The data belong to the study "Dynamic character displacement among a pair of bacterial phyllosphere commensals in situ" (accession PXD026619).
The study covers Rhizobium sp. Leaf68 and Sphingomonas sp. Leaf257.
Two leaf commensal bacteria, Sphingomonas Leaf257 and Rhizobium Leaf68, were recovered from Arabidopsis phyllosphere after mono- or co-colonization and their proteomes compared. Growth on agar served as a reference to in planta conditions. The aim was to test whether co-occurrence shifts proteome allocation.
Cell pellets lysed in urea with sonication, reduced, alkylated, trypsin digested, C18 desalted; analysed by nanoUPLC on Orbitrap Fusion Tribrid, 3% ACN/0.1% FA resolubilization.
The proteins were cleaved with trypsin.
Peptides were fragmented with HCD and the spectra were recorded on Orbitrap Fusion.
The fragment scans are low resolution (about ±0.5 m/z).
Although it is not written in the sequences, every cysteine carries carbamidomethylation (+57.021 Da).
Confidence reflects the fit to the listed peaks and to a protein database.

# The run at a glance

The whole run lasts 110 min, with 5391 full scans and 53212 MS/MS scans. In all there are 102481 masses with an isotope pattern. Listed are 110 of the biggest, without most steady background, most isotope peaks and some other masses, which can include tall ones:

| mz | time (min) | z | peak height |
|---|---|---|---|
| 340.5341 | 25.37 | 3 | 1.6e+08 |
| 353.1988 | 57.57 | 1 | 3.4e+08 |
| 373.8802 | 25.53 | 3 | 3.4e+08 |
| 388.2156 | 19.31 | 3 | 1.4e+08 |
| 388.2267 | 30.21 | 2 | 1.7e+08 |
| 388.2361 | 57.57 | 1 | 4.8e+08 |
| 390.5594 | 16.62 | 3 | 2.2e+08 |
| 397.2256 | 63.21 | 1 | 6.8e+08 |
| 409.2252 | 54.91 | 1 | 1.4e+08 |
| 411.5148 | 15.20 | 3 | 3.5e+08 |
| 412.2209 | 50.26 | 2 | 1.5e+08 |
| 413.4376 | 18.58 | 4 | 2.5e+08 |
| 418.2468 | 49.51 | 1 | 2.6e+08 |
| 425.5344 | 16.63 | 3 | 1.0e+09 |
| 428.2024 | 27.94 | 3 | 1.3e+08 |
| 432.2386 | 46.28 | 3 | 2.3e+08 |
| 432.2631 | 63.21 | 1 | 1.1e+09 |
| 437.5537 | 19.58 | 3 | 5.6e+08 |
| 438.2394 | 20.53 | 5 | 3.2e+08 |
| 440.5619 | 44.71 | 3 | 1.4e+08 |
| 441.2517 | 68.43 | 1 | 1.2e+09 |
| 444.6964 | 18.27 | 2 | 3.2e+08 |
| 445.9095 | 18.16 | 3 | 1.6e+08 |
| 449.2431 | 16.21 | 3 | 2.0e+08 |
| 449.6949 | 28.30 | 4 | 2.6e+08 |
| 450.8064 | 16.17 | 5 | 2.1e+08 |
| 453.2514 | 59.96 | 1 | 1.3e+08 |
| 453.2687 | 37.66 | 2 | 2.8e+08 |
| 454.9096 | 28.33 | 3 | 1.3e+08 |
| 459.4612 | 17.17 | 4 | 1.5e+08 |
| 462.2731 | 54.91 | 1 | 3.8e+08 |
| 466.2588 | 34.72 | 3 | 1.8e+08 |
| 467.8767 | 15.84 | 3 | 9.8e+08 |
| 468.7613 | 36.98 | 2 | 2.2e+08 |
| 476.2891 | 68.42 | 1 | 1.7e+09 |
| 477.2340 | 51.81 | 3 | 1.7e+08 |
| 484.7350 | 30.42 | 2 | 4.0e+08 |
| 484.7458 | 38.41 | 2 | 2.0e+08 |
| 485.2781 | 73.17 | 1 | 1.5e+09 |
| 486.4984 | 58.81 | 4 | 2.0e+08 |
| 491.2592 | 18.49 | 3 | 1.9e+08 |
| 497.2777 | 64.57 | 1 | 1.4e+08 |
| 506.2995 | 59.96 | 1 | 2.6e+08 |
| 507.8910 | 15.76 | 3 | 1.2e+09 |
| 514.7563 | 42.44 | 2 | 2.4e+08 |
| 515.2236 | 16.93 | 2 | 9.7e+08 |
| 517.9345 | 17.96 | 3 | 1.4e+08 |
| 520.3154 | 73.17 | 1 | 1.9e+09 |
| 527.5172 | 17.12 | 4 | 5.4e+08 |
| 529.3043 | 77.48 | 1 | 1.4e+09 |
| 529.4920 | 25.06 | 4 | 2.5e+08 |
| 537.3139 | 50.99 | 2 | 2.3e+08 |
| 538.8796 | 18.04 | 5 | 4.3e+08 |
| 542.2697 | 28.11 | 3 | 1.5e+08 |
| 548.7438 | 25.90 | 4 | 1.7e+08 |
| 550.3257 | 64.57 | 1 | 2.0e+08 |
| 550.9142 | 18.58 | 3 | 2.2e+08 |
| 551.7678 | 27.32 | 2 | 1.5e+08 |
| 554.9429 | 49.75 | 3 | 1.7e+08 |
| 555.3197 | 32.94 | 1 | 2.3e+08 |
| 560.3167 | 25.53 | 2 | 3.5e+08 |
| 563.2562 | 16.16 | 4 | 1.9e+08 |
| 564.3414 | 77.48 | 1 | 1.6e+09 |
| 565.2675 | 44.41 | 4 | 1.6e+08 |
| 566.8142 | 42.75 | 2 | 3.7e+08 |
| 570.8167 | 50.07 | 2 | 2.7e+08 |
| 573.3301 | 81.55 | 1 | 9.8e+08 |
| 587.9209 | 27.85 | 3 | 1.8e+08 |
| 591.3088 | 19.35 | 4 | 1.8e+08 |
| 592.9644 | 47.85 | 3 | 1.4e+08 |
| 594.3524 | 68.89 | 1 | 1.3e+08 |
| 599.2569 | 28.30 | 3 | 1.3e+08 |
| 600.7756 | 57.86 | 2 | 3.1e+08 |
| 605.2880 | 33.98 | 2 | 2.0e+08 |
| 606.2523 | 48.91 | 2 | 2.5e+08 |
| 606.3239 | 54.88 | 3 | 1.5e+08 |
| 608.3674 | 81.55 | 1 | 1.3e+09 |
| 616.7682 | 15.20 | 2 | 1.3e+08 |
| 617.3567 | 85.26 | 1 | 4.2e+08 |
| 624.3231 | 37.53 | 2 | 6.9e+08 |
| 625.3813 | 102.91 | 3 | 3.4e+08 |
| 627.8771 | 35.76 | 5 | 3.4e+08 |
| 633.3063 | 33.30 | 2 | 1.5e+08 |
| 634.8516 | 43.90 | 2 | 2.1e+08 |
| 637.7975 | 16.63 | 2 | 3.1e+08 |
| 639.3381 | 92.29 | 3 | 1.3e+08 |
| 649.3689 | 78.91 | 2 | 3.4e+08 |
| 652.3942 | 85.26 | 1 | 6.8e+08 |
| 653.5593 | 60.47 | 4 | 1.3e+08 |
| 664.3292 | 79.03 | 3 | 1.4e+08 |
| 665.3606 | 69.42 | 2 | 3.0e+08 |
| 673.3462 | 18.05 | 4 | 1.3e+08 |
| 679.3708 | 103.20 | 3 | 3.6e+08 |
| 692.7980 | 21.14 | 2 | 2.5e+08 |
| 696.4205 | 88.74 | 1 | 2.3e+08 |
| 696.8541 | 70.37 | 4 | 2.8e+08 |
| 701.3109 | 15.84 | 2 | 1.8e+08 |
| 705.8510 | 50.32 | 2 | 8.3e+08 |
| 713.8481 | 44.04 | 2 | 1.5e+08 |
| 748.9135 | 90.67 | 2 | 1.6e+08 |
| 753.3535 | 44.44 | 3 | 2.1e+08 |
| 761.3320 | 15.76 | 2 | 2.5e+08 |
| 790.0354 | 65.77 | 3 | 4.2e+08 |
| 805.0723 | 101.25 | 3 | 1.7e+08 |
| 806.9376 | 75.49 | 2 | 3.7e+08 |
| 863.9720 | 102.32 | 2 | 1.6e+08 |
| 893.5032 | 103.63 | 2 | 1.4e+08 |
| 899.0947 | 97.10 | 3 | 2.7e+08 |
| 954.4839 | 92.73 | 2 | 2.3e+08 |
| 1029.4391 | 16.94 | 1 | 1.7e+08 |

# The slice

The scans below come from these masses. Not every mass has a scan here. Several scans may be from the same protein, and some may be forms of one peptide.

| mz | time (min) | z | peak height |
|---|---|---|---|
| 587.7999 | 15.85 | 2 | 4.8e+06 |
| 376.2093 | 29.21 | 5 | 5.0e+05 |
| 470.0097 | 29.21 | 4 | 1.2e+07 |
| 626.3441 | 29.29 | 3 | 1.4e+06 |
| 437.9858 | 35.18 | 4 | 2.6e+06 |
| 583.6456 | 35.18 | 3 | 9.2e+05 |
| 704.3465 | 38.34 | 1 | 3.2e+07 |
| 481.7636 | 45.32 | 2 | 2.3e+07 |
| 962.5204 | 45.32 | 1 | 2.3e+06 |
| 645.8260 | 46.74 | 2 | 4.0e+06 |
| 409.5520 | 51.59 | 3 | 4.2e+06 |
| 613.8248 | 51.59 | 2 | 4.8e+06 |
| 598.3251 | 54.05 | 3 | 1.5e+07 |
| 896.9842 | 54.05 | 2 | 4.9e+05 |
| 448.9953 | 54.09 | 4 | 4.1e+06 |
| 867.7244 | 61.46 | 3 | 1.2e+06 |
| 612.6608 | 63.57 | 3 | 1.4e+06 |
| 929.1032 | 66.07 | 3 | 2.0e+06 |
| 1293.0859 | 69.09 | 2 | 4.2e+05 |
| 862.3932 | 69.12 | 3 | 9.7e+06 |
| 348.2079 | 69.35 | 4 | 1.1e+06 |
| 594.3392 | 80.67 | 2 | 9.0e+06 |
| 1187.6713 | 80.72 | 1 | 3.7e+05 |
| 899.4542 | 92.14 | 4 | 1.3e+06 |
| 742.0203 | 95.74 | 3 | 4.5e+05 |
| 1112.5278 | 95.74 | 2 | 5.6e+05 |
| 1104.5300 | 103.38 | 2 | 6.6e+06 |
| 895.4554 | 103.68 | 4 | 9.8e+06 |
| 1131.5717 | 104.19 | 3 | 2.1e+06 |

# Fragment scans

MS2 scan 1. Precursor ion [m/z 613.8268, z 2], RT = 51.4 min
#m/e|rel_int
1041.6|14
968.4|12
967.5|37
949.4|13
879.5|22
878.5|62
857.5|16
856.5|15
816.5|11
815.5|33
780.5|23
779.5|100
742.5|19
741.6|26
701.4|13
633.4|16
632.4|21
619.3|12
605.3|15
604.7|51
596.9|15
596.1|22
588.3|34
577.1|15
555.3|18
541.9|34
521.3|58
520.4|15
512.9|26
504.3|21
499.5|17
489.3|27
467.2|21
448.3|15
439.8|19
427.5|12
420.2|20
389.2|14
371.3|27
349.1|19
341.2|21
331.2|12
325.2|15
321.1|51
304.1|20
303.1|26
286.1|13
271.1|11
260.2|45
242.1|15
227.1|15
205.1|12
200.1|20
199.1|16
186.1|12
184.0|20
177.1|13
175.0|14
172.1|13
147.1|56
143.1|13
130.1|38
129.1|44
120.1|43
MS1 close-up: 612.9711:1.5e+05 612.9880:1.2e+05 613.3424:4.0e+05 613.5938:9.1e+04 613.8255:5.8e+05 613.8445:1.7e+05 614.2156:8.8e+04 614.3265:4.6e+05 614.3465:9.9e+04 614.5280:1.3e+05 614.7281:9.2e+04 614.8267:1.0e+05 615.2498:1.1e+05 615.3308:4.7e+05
What each peak is: 120.1 immonium F | 129.1 y1-H2O | 147.1 y1 | 184.0 b3-H2O | 242.1 y2-H2O | 260.2 y2 | 331.2 b4-H2O | 349.1 b4 | 371.3 y3-H2O | 389.2 y3 | 439.8 y7(2+) | 448.3 b5 | 504.3 y4 | 541.9 y9(2+) | 604.7 p-H2O(2+) | 632.4 y5 | 779.5 y6 | 780.5 y6 M+1 | 878.5 y7 | 879.5 y7 M+1 | 949.4 b9-H2O | 967.5 b9 | 968.4 b9 M+1
Peptide: GSGFVFKDEIK [99%]

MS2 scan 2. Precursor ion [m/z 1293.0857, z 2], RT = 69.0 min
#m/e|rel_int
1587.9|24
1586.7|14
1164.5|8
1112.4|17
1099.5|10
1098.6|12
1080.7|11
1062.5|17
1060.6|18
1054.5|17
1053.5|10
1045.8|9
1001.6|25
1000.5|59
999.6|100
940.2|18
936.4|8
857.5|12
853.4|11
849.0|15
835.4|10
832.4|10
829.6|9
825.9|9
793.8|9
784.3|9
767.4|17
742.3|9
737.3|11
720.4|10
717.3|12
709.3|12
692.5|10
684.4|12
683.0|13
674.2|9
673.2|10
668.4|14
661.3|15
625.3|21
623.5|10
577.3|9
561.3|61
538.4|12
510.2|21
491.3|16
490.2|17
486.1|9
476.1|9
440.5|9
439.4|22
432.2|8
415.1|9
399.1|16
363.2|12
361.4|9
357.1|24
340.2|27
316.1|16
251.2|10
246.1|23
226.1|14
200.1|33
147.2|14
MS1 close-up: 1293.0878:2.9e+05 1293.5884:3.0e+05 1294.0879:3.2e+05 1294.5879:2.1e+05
What each peak is: 147.2 y1 | 200.1 b2 | 246.1 y2 | 363.2 b3 | 432.2 b4-H2O | 490.2 y4 | 561.3 y5 | 709.3 b6 | 999.6 y9 | 1000.5 y9 M+1 | 1062.5 b9-H2O | 1080.7 y10-H2O or b9 | 1098.6 y10 | 1099.5 y10 M+1 | 1586.7 b13
Peptide: AQYSMQFSHYDEVPQNVADEVK [90%]

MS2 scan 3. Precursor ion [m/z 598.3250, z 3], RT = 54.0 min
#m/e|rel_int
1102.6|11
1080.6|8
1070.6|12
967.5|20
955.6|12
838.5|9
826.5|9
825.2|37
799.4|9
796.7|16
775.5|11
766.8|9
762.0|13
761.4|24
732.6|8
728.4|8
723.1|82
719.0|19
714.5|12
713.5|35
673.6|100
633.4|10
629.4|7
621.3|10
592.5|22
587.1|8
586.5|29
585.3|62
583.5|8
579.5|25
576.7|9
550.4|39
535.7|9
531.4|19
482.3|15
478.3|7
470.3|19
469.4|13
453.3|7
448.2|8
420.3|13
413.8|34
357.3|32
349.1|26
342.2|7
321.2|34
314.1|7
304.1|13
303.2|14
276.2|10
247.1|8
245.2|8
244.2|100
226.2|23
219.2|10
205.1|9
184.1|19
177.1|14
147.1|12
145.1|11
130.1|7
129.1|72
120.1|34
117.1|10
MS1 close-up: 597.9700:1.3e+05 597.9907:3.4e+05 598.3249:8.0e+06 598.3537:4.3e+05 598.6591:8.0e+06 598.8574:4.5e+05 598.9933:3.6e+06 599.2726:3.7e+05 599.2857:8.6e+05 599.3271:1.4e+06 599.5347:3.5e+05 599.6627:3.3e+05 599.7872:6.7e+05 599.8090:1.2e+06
Compared with scan 1, this peptide measures about 566.31 Da heavier. Shared peaks include scan 1's b4, b5, b9 and y1. Shifted by that mass, divided by the ion's charge: that scan's y2 to 826.5 (y8 here), y3 to 955.6 (y9 here), y4 to 1070.6 (y10 here), y7(2+) to 723.1 (y13(2+) here), y9(2+) to 825.2 (y15(2+) here).
What each peak is: 117.1 a2 | 120.1 immonium F | 129.1 y1-H2O | 145.1 b2 | 147.1 y1 | 184.1 b3-H2O | 226.2 y2-H2O | 244.2 y2 | 321.2 a4 | 349.1 b4 | 357.3 y3 | 413.8 y8(2+) | 448.2 b5 | 453.3 y4-H2O | 469.4 y9-H2O(2+) | 478.3 y9(2+) | 482.3 y13(3+) | 535.7 y10(2+) | 550.4 y15(3+) | 579.5 y16(3+) | 585.3 y6 | 586.5 y6 M+1 | 592.5 p-H2O(3+) | 633.4 b12(2+) | 673.6 y12(2+) | 713.5 y7 | 714.5 y7 M+1 | 719.0 b14(2+) | 723.1 y13(2+) | 775.5 b15(2+) | 796.7 y14(2+) | 825.2 y15(2+) | 826.5 y8 | 838.5 b8 | 955.6 y9 | 967.5 b9 | 1070.6 y10 | 1080.6 b10
Peptide: GSGFVFKDEIKGGNIPK [99%]

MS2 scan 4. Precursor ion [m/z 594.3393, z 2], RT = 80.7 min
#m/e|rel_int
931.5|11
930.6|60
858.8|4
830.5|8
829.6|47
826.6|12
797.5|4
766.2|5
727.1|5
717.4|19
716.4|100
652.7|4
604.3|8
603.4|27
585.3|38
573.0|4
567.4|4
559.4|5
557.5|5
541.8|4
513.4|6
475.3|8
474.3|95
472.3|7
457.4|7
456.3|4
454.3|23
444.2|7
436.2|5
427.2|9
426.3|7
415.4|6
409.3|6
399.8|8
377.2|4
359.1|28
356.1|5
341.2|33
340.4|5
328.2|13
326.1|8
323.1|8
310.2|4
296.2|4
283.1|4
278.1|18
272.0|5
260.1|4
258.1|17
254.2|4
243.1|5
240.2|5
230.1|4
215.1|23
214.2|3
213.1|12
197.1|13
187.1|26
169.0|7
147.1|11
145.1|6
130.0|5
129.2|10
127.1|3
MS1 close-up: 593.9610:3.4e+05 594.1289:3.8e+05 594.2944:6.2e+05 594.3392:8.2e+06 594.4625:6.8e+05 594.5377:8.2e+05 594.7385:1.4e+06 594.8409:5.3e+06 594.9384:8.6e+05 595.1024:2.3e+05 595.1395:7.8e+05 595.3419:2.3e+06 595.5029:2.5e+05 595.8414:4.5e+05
What each peak is: 127.1 b2-H2O | 129.2 y1-H2O | 145.1 b2 | 147.1 y1 | 230.1 a3 | 240.2 b3-H2O | 258.1 b3 | 260.1 y2-H2O | 278.1 y2 | 341.2 b4-H2O | 359.1 b4 | 377.2 y3 | 444.2 a5 | 454.3 b5-H2O | 456.3 y4-H2O | 472.3 b5 | 474.3 y4 | 475.3 y4 M+1 | 567.4 b6-H2O | 603.4 y5 | 604.3 y5 M+1 | 716.4 y6 | 717.4 y6 M+1 | 829.6 y7 | 830.5 y7 M+1 | 930.6 y8 | 931.5 y8 M+1
Peptide: SGITLLEPVMK [99%]

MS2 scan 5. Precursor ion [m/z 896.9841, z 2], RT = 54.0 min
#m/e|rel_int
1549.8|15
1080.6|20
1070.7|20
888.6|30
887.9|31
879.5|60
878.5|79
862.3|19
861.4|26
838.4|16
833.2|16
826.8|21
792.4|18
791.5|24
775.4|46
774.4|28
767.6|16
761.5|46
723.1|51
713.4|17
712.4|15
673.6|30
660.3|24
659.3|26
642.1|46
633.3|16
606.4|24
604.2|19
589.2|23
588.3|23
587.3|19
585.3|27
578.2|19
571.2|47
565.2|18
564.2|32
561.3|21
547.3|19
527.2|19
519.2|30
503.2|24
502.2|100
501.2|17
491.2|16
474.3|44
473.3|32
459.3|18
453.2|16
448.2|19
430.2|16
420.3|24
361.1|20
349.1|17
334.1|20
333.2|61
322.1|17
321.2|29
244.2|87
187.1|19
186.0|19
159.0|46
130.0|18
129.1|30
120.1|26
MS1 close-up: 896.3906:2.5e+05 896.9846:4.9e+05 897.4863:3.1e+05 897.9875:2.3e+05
The same neutral mass as scan 3, in a different charge state and at about the same time. The peaks in common include scan 3's b10, b12(2+), b15(2+), y2, y6, y7, y10 and y12(2+).
What each peak is: 120.1 immonium F | 129.1 y1-H2O | 244.2 y2 | 321.2 a4 | 349.1 b4 | 430.2 b5-H2O | 448.2 b5 | 453.2 y4-H2O | 585.3 y6 | 633.3 b12(2+) | 673.6 y12(2+) | 713.4 y7 | 723.1 y13(2+) or b7 | 775.4 b15(2+) | 838.4 b8 | 887.9 p-H2O(2+) | 1070.7 y10 | 1080.6 b10 | 1549.8 b15
Peptide: GSGFVFKDEIKGGNIPK [99%]

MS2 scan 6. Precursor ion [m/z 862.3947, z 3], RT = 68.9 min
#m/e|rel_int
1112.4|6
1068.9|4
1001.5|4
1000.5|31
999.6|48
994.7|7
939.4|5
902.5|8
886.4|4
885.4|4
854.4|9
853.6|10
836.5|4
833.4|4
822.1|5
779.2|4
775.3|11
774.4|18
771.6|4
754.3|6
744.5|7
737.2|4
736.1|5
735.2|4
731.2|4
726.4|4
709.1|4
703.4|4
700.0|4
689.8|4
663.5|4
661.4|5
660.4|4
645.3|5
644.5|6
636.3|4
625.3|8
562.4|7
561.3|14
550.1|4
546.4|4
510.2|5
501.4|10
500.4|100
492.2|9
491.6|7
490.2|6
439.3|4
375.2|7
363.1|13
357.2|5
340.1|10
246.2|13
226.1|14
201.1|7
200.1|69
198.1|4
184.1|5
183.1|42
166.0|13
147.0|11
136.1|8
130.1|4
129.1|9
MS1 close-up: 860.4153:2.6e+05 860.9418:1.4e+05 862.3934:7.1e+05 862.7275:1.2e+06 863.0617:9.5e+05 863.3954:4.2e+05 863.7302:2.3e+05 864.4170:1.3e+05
The same neutral mass as scan 2, in a different charge state and at about the same time. Shared peaks include that scan's b2, b3, y1, y2, y4, y5 and y9.
What each peak is: 129.1 y1-H2O | 136.1 immonium Y | 147.0 y1 | 183.1 b2-NH3 | 200.1 b2 | 226.1 b4(2+) | 246.2 y2 | 357.2 y3-H2O | 363.1 b3 | 375.2 y3 | 490.2 y4 | 500.4 y9(2+) | 561.3 y5 | 660.4 y6 | 774.4 y7 | 775.3 y7 M+1 | 822.1 y14(2+) | 885.4 y8-NH3 | 902.5 y8 | 999.6 y9 | 1000.5 y9 M+1
Peptide: AQYSMQFSHYDEVPQNVADEVK [99%]

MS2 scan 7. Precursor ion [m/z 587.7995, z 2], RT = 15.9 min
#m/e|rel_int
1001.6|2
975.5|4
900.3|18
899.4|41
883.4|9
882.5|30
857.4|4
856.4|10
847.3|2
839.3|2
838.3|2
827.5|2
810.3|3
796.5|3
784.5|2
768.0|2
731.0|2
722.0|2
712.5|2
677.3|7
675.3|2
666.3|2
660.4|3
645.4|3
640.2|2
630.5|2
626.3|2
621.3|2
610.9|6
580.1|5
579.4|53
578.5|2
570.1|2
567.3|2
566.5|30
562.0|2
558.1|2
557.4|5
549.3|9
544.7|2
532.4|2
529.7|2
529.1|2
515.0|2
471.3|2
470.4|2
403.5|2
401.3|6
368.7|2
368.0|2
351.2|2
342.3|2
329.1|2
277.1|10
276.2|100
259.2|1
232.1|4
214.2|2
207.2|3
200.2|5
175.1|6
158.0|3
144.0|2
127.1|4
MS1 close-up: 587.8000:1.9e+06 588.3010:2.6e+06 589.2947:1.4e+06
What each peak is: 158.0 y1-NH3 | 175.1 y1 | 200.2 b1 | 276.2 y2 | 549.3 y5 | 660.4 y6-NH3 | 677.3 y6 | 784.5 b7 | 882.5 b8-NH3 | 883.4 b8-NH3 M+1 | 899.4 b8 | 900.3 b8 M+1 | 975.5 y9
Peptide: [Carbamyl]-RGQIQGTDTR [85%]

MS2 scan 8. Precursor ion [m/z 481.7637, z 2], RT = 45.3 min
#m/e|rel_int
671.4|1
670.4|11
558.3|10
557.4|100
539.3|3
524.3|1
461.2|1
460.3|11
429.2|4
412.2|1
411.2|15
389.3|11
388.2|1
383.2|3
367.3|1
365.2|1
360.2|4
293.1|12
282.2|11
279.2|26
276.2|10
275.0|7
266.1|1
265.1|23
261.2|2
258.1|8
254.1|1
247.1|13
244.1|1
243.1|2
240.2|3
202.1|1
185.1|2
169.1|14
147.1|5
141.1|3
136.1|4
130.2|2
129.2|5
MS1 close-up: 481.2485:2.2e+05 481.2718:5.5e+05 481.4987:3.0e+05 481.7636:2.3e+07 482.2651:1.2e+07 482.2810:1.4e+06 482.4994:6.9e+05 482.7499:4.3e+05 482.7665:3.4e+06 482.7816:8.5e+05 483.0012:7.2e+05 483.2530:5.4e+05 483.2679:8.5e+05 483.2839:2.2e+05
What each peak is: 129.2 y1-H2O | 136.1 immonium Y | 147.1 y1 | 258.1 y2-H2O | 265.1 a2 | 275.0 b2-H2O | 276.2 y2 | 279.2 y5(2+) | 293.1 b2 | 389.3 y3 | 460.3 y4 | 461.2 y4 M+1 | 539.3 y5-H2O | 557.4 y5 | 558.3 y5 M+1 | 670.4 y6 | 671.4 y6 M+1
Peptide: EYIPAIEK [99%]

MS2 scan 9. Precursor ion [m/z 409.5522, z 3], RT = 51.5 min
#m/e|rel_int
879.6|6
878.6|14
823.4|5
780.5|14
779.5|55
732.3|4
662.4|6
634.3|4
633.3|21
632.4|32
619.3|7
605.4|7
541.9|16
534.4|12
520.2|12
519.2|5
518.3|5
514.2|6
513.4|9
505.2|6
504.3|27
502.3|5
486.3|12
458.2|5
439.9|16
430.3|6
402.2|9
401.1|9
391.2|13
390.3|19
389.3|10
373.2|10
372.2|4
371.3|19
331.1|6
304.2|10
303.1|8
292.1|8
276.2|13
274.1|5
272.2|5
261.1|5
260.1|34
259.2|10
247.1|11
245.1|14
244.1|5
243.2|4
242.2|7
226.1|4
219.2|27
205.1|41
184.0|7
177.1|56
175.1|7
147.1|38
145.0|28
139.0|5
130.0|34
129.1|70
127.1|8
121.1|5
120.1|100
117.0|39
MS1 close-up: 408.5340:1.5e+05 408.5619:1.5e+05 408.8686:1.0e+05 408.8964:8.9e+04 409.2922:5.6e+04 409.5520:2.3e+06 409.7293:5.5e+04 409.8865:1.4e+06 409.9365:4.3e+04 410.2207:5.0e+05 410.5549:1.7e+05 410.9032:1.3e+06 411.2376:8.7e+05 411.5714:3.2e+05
The same neutral mass as scan 1, in a different charge state and at about the same time. Shared peaks include that scan's y2, y3, y4, y5, y6, y7, y7(2+) and y9(2+).
What each peak is: 117.0 a2 | 120.1 immonium F | 127.1 b2-H2O | 129.1 y1-H2O | 145.0 b2 | 147.1 y1 | 184.0 b3-H2O | 242.2 y2-H2O | 260.1 y2 | 331.1 b4-H2O | 371.3 y3-H2O | 389.3 y3 | 390.3 y6(2+) | 439.9 y7(2+) | 486.3 y4-H2O | 504.3 y4 | 505.2 y4 M+1 | 513.4 y8(2+) | 541.9 y9(2+) | 632.4 y5 | 779.5 y6 | 780.5 y6 M+1 | 878.6 y7 | 879.6 y7 M+1
Peptide: GSGFVFKDEIK [99%]

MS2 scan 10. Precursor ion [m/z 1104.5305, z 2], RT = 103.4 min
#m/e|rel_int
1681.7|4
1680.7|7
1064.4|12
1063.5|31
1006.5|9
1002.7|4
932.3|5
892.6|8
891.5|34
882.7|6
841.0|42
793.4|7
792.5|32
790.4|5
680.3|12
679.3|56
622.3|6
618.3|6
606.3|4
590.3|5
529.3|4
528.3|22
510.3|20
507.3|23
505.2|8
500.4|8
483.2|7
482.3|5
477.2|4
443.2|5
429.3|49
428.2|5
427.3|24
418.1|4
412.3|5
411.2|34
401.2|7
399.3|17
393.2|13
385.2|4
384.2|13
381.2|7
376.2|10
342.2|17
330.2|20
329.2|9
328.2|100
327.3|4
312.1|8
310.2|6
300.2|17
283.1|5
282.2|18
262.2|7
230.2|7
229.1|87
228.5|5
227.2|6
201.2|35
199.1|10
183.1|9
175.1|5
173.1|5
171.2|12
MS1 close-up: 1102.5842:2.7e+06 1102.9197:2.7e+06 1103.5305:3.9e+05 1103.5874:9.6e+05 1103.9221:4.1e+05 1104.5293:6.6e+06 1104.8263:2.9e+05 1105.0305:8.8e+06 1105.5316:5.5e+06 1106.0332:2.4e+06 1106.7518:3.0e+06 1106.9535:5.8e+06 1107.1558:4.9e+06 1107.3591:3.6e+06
What each peak is: 175.1 y1 | 201.2 a2 | 229.1 b2 | 262.2 y2 | 300.2 a3 | 310.2 b3-H2O | 328.2 b3 | 376.2 y3 | 399.3 a4 | 427.3 b4 | 428.2 b4 M+1 | 500.4 a5 | 507.3 y4 | 510.3 b5-H2O | 528.3 b5 | 529.3 b5 M+1 | 622.3 y5 | 679.3 y6 | 680.3 y6 M+1 | 792.5 y7 | 793.4 y7 M+1 | 841.0 y15(2+) | 891.5 y8 | 892.6 y8 M+1 | 1006.5 y9 | 1063.5 y10 | 1064.4 y10 M+1 | 1680.7 y15 | 1681.7 y15 M+1
Peptide: VEVVTPEDYLGDVIGDMNSR [99%]

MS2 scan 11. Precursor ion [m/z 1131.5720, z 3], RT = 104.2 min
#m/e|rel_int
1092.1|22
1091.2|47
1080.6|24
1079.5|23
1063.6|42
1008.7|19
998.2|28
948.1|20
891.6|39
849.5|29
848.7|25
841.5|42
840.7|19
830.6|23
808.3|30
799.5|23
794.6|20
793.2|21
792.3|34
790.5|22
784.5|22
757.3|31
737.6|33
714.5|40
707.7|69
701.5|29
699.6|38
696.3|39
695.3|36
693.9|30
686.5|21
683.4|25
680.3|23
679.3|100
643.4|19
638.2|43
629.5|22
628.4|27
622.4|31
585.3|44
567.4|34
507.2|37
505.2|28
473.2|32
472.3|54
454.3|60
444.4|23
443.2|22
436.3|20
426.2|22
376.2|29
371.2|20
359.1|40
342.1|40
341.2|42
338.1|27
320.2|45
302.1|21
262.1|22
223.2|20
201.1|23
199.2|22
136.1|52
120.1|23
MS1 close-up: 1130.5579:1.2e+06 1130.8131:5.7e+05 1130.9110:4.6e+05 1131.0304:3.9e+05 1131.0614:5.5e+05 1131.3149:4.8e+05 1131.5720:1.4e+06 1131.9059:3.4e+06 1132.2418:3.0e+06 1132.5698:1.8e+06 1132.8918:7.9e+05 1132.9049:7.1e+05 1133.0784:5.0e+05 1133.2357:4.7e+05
Compared with scan 10, this peptide measures about 1184.65 Da heavier. Recurring here: that scan's y2, y3, y4, y5, y6, y7, y10 and y15(2+).
What each peak is: 136.1 immonium Y | 262.1 y2 | 341.2 b4-H2O | 359.1 b4 | 376.2 y3 | 444.4 a5 | 454.3 b5-H2O | 472.3 b5 | 507.2 y4 | 567.4 b6-H2O | 585.3 b6 | 622.4 y5 | 679.3 y6 | 680.3 y6 M+1 | 707.7 b13(2+) | 714.5 b7 | 792.3 y7 | 793.2 y7 M+1 | 840.7 y15(2+) | 891.6 y8 or y16(2+) | 1063.6 y10
Peptide: SGITLLEPVM[Oxidation]KVEVVTPEDYLGDVIGDMNSR [99%]

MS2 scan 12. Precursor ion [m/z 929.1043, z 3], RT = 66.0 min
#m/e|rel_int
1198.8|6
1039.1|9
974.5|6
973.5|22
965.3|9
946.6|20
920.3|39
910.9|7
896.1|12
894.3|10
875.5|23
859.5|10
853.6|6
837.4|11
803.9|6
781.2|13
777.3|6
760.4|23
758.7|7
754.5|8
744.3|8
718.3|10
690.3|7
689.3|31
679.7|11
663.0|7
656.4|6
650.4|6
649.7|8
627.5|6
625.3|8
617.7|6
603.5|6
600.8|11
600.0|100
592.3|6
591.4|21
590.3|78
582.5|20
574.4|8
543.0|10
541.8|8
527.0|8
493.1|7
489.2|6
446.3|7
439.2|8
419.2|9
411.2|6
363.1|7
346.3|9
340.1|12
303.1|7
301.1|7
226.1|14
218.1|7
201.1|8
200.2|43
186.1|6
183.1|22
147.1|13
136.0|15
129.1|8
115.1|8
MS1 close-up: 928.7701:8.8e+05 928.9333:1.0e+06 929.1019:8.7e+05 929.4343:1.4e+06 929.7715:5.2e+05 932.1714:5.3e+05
What each peak is: 129.1 y1-H2O | 136.0 immonium Y | 147.1 y1 | 183.1 b2-NH3 | 200.2 b2 or y2-H2O | 218.1 y2 | 346.3 y3 | 363.1 b3 | 574.4 y5 | 600.0 y11(2+) | 679.7 b11(2+) | 689.3 y6 | 690.3 y6 M+1 | 744.3 b12(2+) | 760.4 y7 | 859.5 y8 | 965.3 y17(2+) | 973.5 y9 | 974.5 y9 M+1
Peptide: AQYSMQFSHYDEVPQNVADEVKAK selected as M+1 [98%]

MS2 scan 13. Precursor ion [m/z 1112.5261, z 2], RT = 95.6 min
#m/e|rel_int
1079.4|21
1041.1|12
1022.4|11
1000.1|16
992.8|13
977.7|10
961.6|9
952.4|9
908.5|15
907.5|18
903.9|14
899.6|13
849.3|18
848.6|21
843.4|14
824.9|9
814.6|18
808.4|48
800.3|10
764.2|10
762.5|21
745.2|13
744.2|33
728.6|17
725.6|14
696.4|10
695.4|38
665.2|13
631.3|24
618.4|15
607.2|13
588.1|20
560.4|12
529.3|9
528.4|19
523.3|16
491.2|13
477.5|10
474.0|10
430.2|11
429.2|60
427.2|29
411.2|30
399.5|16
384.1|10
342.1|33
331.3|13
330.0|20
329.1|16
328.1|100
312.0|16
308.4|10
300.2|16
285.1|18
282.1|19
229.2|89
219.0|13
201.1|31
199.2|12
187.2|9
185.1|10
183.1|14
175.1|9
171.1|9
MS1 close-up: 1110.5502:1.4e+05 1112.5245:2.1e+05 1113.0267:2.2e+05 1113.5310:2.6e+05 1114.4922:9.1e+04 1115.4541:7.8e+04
Compared with scan 10, the neutral mass is about 15.99 Da heavier. Recurring here: scan 10's b2, b3, b4, b5 and y1. Shifted by that mass: scan 10's y4 to 523.3, y6 to 695.4, y7 to 808.4, y8 to 907.5, y9 to 1022.4.
What each peak is: 175.1 y1 | 201.1 a2 | 229.2 b2 | 300.2 a3 | 328.1 b3 | 427.2 b4 | 523.3 y4 | 528.4 b5 | 695.4 y6 | 696.4 y6 M+1 | 808.4 y7 | 899.6 y16(2+) | 907.5 y8 | 1022.4 y9 | 1079.4 y10
Peptide: VEVVTPEDYLGDVIGDM[Oxidation]NSR [99%]

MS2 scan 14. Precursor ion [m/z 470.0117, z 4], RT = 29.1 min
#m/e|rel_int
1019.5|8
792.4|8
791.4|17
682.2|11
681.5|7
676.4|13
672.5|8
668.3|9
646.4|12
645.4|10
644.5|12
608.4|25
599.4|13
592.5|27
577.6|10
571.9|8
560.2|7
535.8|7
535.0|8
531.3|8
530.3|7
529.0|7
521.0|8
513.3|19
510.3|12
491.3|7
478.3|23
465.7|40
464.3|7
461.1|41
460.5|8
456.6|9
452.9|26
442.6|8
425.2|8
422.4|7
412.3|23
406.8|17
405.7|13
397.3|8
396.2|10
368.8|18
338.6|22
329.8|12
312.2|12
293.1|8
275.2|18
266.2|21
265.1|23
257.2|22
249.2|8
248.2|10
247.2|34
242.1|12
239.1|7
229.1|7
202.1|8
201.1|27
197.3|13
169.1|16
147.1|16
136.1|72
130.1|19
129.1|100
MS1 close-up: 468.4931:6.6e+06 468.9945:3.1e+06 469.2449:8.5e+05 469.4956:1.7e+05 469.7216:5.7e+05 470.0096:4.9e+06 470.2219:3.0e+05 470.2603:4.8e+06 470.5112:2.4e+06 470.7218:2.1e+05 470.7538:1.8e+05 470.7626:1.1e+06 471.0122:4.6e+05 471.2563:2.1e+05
What each peak is: 129.1 y1-H2O | 136.1 immonium Y | 147.1 y1 | 257.2 y2-H2O or y4(2+) | 265.1 a2 | 275.2 y2 | 293.1 b2 | 396.2 y6(2+) | 412.3 y3 | 452.9 y7(2+) | 465.7 p-H2O(4+) | 478.3 b8-H2O(2+) | 491.3 y12(3+) | 510.3 y8(2+) | 513.3 y4 | 592.5 b10-H2O(2+) | 599.4 y10-H2O(2+) | 608.4 y10(2+) | 644.5 b5-H2O | 672.5 y11(2+) | 676.4 y5 | 791.4 y6 | 792.4 y6 M+1 | 1019.5 y8
Peptide: EYLKKPVDIDYTHKK [99%]

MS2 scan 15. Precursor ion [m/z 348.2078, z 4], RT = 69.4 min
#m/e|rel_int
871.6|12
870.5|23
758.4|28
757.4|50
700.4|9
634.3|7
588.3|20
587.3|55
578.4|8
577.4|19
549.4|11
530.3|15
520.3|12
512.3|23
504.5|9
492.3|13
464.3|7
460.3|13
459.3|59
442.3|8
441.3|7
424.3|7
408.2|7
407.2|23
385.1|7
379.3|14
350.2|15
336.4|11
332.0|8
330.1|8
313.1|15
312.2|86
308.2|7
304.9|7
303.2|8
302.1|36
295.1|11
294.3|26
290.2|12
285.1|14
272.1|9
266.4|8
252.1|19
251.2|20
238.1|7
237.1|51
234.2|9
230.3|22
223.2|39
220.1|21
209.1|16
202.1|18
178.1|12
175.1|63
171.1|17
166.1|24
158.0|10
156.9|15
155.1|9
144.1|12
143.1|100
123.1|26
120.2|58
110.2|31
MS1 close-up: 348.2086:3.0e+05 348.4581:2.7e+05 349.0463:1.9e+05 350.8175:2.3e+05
What each peak is: 110.2 immonium H | 120.2 immonium F | 143.1 a2 | 171.1 b2 | 175.1 y1 | 230.3 y3(2+) | 308.2 b6-H2O(2+) | 312.2 y2 | 379.3 y7(2+) | 441.3 y3-H2O | 442.3 y3-NH3 | 459.3 y3 | 460.3 y3 M+1 | 492.3 a5 | 504.5 y9(2+) | 512.3 y4-H2O | 520.3 b5 | 530.3 y4 | 587.3 y5 | 588.3 y5 M+1 | 700.4 y6 | 757.4 y7 | 758.4 y7 M+1 | 870.5 y8 | 871.6 y8 M+1
Peptide: IGIVHLGLGAFHR [50%]; IGIVHIGLGAFHR [50%]

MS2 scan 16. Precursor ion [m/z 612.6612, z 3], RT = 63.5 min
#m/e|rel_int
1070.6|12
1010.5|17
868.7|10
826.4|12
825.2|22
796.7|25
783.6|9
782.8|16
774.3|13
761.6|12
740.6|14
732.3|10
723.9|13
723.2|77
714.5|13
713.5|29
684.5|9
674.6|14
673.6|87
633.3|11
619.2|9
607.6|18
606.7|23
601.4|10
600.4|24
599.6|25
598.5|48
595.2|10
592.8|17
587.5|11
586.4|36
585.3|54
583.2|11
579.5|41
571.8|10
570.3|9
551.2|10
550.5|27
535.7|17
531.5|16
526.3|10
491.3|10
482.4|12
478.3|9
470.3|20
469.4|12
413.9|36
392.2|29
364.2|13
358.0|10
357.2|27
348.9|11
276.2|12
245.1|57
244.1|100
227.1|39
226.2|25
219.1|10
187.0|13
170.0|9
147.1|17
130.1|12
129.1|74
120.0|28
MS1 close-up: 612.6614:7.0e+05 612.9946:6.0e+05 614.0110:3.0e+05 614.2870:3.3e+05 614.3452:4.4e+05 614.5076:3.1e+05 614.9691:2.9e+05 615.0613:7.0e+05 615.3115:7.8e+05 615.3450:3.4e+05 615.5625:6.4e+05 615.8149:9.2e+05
Compared with scan 5, this peptide measures about 43.01 Da heavier. Recurring here: that scan's y2, y6, y7, y10 and y12(2+). Moved by the same mass: that scan's b4 to 392.2, b5 to 491.3.
What each peak is: 120.0 immonium F | 129.1 y1-H2O | 147.1 y1 | 226.2 y2-H2O | 227.1 b3-H2O or y2-NH3 | 244.1 y2 | 357.2 y3 | 392.2 b4 | 413.9 y8(2+) | 478.3 y9(2+) | 491.3 b5 | 535.7 y10(2+) | 579.5 y16(3+) | 585.3 y6 | 673.6 y12(2+) | 713.5 y7 | 714.5 y7 M+1 | 723.2 y13(2+) | 740.6 b14(2+) | 825.2 y15(2+) | 868.7 y16(2+) | 1010.5 b9 | 1070.6 y10
Peptide: [Carbamyl]-GSGFVFKDEIKGGNIPK [85%]

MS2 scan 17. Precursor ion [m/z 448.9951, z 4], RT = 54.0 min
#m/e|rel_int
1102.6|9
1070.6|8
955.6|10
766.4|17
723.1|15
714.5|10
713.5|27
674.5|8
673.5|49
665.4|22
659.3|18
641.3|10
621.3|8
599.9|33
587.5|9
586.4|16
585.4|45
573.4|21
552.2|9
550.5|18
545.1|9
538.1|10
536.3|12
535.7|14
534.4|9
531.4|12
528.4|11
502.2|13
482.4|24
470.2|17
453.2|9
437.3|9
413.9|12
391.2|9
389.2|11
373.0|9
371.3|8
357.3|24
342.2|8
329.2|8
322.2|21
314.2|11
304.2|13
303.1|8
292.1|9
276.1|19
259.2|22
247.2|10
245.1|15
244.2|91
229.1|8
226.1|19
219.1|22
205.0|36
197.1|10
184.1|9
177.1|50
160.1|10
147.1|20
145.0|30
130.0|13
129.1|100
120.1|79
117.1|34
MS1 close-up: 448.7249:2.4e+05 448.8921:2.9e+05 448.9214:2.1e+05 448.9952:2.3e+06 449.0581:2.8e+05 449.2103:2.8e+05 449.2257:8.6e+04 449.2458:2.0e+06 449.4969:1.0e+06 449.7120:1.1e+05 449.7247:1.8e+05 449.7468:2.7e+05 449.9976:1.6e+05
Same neutral mass as scan 3, at another charge and at about the same time. Shared peaks include scan 3's y6, y7, y8(2+), y9, y10, y10(2+), y12(2+) and y13(2+).
What each peak is: 117.1 a2 | 120.1 immonium F | 129.1 y1-H2O | 145.0 b2 | 147.1 y1 | 184.1 b3-H2O | 226.1 y2-H2O | 244.2 y2 | 357.3 y3 | 413.9 y8(2+) | 528.4 y5 | 535.7 y10(2+) | 585.4 y6 | 586.4 y6 M+1 | 599.9 y11(2+) | 673.5 y12(2+) | 713.5 y7 | 714.5 y7 M+1 | 723.1 y13(2+) | 766.4 b15-H2O(2+) | 955.6 y9 | 1070.6 y10
Peptide: GSGFVFKDEIKGGNIPK [99%]

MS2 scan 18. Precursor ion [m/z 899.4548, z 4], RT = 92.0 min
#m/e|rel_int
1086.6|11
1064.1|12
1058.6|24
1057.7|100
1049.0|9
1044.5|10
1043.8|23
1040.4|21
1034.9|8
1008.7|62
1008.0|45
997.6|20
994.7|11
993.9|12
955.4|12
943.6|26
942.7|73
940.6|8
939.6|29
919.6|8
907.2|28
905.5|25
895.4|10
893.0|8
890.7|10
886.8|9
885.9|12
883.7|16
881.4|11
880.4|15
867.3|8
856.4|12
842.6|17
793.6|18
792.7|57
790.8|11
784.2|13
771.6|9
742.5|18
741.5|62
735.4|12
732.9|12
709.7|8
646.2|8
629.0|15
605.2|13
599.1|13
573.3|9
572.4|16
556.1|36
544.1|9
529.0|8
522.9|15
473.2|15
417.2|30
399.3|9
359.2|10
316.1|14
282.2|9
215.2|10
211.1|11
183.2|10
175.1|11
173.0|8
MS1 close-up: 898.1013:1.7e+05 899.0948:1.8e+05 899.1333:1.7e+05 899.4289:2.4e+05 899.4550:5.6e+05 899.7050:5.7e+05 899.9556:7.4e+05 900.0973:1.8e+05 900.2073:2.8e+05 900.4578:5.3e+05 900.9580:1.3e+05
What each peak is: 175.1 y1 | 359.2 y3 | 473.2 y4 | 572.4 y5 | 735.4 y6 | 741.5 b7 | 792.7 y7 | 793.6 y7 M+1 | 842.6 b16(2+) | 856.4 b8 | 895.4 p-H2O(4+) | 907.2 b17(2+) | 939.6 y8 | 940.6 y8 M+1 | 942.7 b18(2+) | 1008.0 b19(2+) | 1057.7 b20(2+) | 1086.6 y9
Peptide: RGQIQGTDTRGNAQTVEAMVPLANM[Oxidation]FGYVNALR [99%]

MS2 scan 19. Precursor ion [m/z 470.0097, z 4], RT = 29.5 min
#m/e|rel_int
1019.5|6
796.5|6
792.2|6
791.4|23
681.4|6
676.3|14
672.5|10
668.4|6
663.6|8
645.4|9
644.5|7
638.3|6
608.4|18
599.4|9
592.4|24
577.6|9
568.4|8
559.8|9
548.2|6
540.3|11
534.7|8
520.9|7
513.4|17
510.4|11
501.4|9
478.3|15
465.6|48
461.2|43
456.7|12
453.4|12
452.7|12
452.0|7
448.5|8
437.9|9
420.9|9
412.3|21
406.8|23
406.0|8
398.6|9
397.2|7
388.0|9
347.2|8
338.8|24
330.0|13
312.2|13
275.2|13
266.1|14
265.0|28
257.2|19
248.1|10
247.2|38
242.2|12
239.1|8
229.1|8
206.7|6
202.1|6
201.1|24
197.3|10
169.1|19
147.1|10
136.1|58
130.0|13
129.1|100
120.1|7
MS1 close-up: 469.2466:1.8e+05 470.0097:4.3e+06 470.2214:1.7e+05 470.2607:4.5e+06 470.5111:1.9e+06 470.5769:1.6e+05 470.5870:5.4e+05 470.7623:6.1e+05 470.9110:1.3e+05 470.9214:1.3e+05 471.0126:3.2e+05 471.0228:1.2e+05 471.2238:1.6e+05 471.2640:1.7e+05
Same precursor as scan 14 and at about the same time. Shared peaks include scan 14's y4, y5, y6, y7(2+), y8, y8(2+), y10(2+) and y11(2+).
What each peak is: 129.1 y1-H2O | 136.1 immonium Y | 147.1 y1 | 206.7 y3(2+) | 257.2 y2-H2O or y4(2+) | 265.0 a2 | 275.2 y2 | 338.8 y5(2+) | 412.3 y3 | 420.9 b7-H2O(2+) | 448.5 y11(3+) | 452.7 y7(2+) | 465.6 p-H2O(4+) | 478.3 b8-H2O(2+) | 501.4 y8-H2O(2+) | 510.4 y8(2+) | 513.4 y4 | 559.8 y9(2+) | 592.4 b10-H2O(2+) | 599.4 y10-H2O(2+) | 608.4 y10(2+) | 644.5 b5-H2O | 645.4 b5-NH3 | 663.6 y11-H2O(2+) | 672.5 y11(2+) | 676.3 y5 | 791.4 y6 | 792.2 y6 M+1 | 1019.5 y8
Peptide: EYLKKPVDIDYTHKK [99%]

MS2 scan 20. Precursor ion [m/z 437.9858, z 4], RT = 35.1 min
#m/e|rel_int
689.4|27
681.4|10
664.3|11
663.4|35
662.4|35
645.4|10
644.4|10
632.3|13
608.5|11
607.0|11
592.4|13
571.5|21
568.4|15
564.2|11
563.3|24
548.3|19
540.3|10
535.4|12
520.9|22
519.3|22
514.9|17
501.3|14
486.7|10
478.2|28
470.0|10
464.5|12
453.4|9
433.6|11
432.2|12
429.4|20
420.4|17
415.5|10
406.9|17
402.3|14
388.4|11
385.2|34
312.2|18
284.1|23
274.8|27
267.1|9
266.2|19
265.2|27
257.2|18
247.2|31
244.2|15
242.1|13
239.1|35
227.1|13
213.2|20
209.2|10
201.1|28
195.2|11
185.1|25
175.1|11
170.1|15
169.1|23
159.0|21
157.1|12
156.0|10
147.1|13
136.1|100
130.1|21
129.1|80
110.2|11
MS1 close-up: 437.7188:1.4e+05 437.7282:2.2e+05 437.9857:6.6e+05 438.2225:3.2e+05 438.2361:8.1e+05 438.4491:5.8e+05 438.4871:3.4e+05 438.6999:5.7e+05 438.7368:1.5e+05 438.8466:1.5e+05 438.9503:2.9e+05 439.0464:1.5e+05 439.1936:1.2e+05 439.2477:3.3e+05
Compared with scan 19, this peptide measures about 128.10 Da lighter. Shared peaks include scan 19's y1. Shifted by that mass, divided by the ion's charge: scan 19's y3 to 284.1 (y2 here), y4 to 385.2 (y3 here), y5 to 548.3 (y4 here), y11(2+) to 608.5 (y10(2+) here).
What each peak is: 129.1 y1-H2O | 136.1 immonium Y | 147.1 y1 | 284.1 y2 | 385.2 y3 | 548.3 y4 | 608.5 y10(2+) | 662.4 b5
Peptide: EYLKKPVDIDYTHK [99%]

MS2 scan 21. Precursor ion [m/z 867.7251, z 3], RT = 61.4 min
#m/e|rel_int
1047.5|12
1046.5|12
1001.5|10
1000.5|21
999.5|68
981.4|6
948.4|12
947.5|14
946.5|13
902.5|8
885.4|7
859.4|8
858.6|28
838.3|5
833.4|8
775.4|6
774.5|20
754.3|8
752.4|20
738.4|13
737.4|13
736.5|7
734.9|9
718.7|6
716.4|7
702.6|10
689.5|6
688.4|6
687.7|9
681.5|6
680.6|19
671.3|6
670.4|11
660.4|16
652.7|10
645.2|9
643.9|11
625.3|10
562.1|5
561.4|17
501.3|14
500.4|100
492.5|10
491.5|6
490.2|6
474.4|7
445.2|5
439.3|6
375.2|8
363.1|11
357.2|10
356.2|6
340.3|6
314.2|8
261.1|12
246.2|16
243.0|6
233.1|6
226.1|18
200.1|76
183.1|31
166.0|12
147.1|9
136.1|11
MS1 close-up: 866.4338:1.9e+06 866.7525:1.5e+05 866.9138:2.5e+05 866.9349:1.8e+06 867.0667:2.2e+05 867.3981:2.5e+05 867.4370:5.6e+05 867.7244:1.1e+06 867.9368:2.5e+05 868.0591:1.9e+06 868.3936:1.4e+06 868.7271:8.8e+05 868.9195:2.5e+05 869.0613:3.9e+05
Relative to scan 6, this peptide measures about 15.99 Da heavier. Shared peaks include scan 6's y3, y4, y5, y6, y7, y8, y9 and y9(2+).
What each peak is: 136.1 immonium Y | 147.1 y1 | 183.1 b2-NH3 | 200.1 b2 | 246.2 y2 | 357.2 y3-H2O | 363.1 b3 | 375.2 y3 | 490.2 y4 | 500.4 y9(2+) | 561.4 y5 | 660.4 y6 | 752.4 b12(2+) | 774.5 y7 | 775.4 y7 M+1 | 885.4 y8-NH3 | 902.5 y8 | 981.4 y9-H2O | 999.5 y9 | 1000.5 y9 M+1
Peptide: AQYSM[Oxidation]QFSHYDEVPQNVADEVK [98%]

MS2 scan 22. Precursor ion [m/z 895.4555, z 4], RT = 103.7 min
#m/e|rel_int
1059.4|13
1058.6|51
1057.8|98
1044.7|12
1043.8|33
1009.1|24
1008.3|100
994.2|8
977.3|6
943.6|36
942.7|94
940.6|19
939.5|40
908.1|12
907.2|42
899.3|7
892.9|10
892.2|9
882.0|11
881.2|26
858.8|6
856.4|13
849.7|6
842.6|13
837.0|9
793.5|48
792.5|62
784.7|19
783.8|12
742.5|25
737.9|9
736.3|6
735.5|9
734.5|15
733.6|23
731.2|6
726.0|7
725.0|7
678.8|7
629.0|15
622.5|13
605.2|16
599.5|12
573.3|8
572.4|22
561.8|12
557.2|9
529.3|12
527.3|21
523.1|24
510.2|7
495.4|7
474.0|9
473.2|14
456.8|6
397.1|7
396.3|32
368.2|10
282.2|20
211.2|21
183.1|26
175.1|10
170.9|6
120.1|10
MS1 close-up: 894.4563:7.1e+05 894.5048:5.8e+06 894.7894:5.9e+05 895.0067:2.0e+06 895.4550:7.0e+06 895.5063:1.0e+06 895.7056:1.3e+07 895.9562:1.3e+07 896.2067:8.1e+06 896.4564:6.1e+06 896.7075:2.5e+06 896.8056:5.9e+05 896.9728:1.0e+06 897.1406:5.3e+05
Relative to scan 18, the neutral mass is about 16.00 Da lighter. The peaks in common include scan 18's b18(2+), b19(2+), b20(2+), y1, y4, y5, y7 and y8.
What each peak is: 120.1 immonium F | 175.1 y1 | 368.2 y6(2+) | 473.2 y4 | 572.4 y5 | 573.3 y5 M+1 | 605.2 b17(3+) | 733.6 y13(2+) or b14-H2O(2+) | 737.9 b21(3+) | 742.5 b14(2+) | 792.5 y7 | 842.6 b16(2+) | 856.4 b8 | 907.2 b17(2+) | 939.5 y8 | 940.6 y8 M+1 | 942.7 b18(2+) | 1008.3 b19(2+) | 1057.8 b20(2+)
Peptide: RGQIQGTDTRGNAQTVEAMVPLANMFGYVNALR [99%]

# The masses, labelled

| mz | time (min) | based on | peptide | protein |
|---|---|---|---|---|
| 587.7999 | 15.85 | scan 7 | [Carbamyl]-RGQIQGTDTR | fusA |
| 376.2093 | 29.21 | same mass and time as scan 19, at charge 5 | EYLKKPVDIDYTHKK | fusA |
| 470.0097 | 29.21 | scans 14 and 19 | EYLKKPVDIDYTHKK | fusA |
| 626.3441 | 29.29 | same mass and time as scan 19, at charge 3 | EYLKKPVDIDYTHKK | fusA |
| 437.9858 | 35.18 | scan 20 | EYLKKPVDIDYTHK | fusA |
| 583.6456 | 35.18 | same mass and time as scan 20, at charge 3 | EYLKKPVDIDYTHK | fusA |
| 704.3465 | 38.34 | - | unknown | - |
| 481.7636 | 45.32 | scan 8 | EYIPAIEK | fusA |
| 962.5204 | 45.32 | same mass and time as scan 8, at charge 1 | EYIPAIEK | fusA |
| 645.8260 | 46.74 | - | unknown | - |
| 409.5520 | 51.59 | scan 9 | GSGFVFKDEIK | fusA |
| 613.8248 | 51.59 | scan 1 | GSGFVFKDEIK | fusA |
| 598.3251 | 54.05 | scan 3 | GSGFVFKDEIKGGNIPK | fusA |
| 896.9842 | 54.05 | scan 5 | GSGFVFKDEIKGGNIPK | fusA |
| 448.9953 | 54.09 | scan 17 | GSGFVFKDEIKGGNIPK | fusA |
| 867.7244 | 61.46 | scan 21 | AQYSM[Oxidation]QFSHYDEVPQNVADEVK | fusA |
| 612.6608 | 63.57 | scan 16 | [Carbamyl]-GSGFVFKDEIKGGNIPK | fusA |
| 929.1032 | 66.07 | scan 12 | AQYSMQFSHYDEVPQNVADEVKAK selected as M+1 | fusA |
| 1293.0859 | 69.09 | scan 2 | AQYSMQFSHYDEVPQNVADEVK | fusA |
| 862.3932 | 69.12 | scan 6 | AQYSMQFSHYDEVPQNVADEVK | fusA |
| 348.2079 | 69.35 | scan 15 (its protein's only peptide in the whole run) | IGIVHLGLGAFHR (I or L uncertain) | Mannitol dehydrogenase family protein (A0A7Y7QW12) (rests on one peptide) |
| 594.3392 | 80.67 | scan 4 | SGITLLEPVMK | fusA |
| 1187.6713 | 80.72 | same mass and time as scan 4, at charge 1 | SGITLLEPVMK | fusA |
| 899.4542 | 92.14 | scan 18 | RGQIQGTDTRGNAQTVEAMVPLANM[Oxidation]FGYVNALR | fusA |
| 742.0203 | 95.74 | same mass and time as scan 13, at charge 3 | VEVVTPEDYLGDVIGDM[Oxidation]NSR | fusA |
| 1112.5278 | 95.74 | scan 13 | VEVVTPEDYLGDVIGDM[Oxidation]NSR | fusA |
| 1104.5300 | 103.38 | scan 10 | VEVVTPEDYLGDVIGDMNSR | fusA |
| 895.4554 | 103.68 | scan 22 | RGQIQGTDTRGNAQTVEAMVPLANMFGYVNALR | fusA |
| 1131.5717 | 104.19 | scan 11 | SGITLLEPVM[Oxidation]KVEVVTPEDYLGDVIGDMNSR | fusA |

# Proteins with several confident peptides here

- Scans 1, 2, 3, 4, 5, 6, 7, 8, 9, 10, 11, 12, 13, 14, 16, 17, 18, 19, 20, 21 and 22: 12 peptides of Elongation factor G (fusA, A0A147J999, Sphingomonas sanguinis). These scans cover residues 484-498, 519-543, 596-659 and 666-689 of its 691 residues.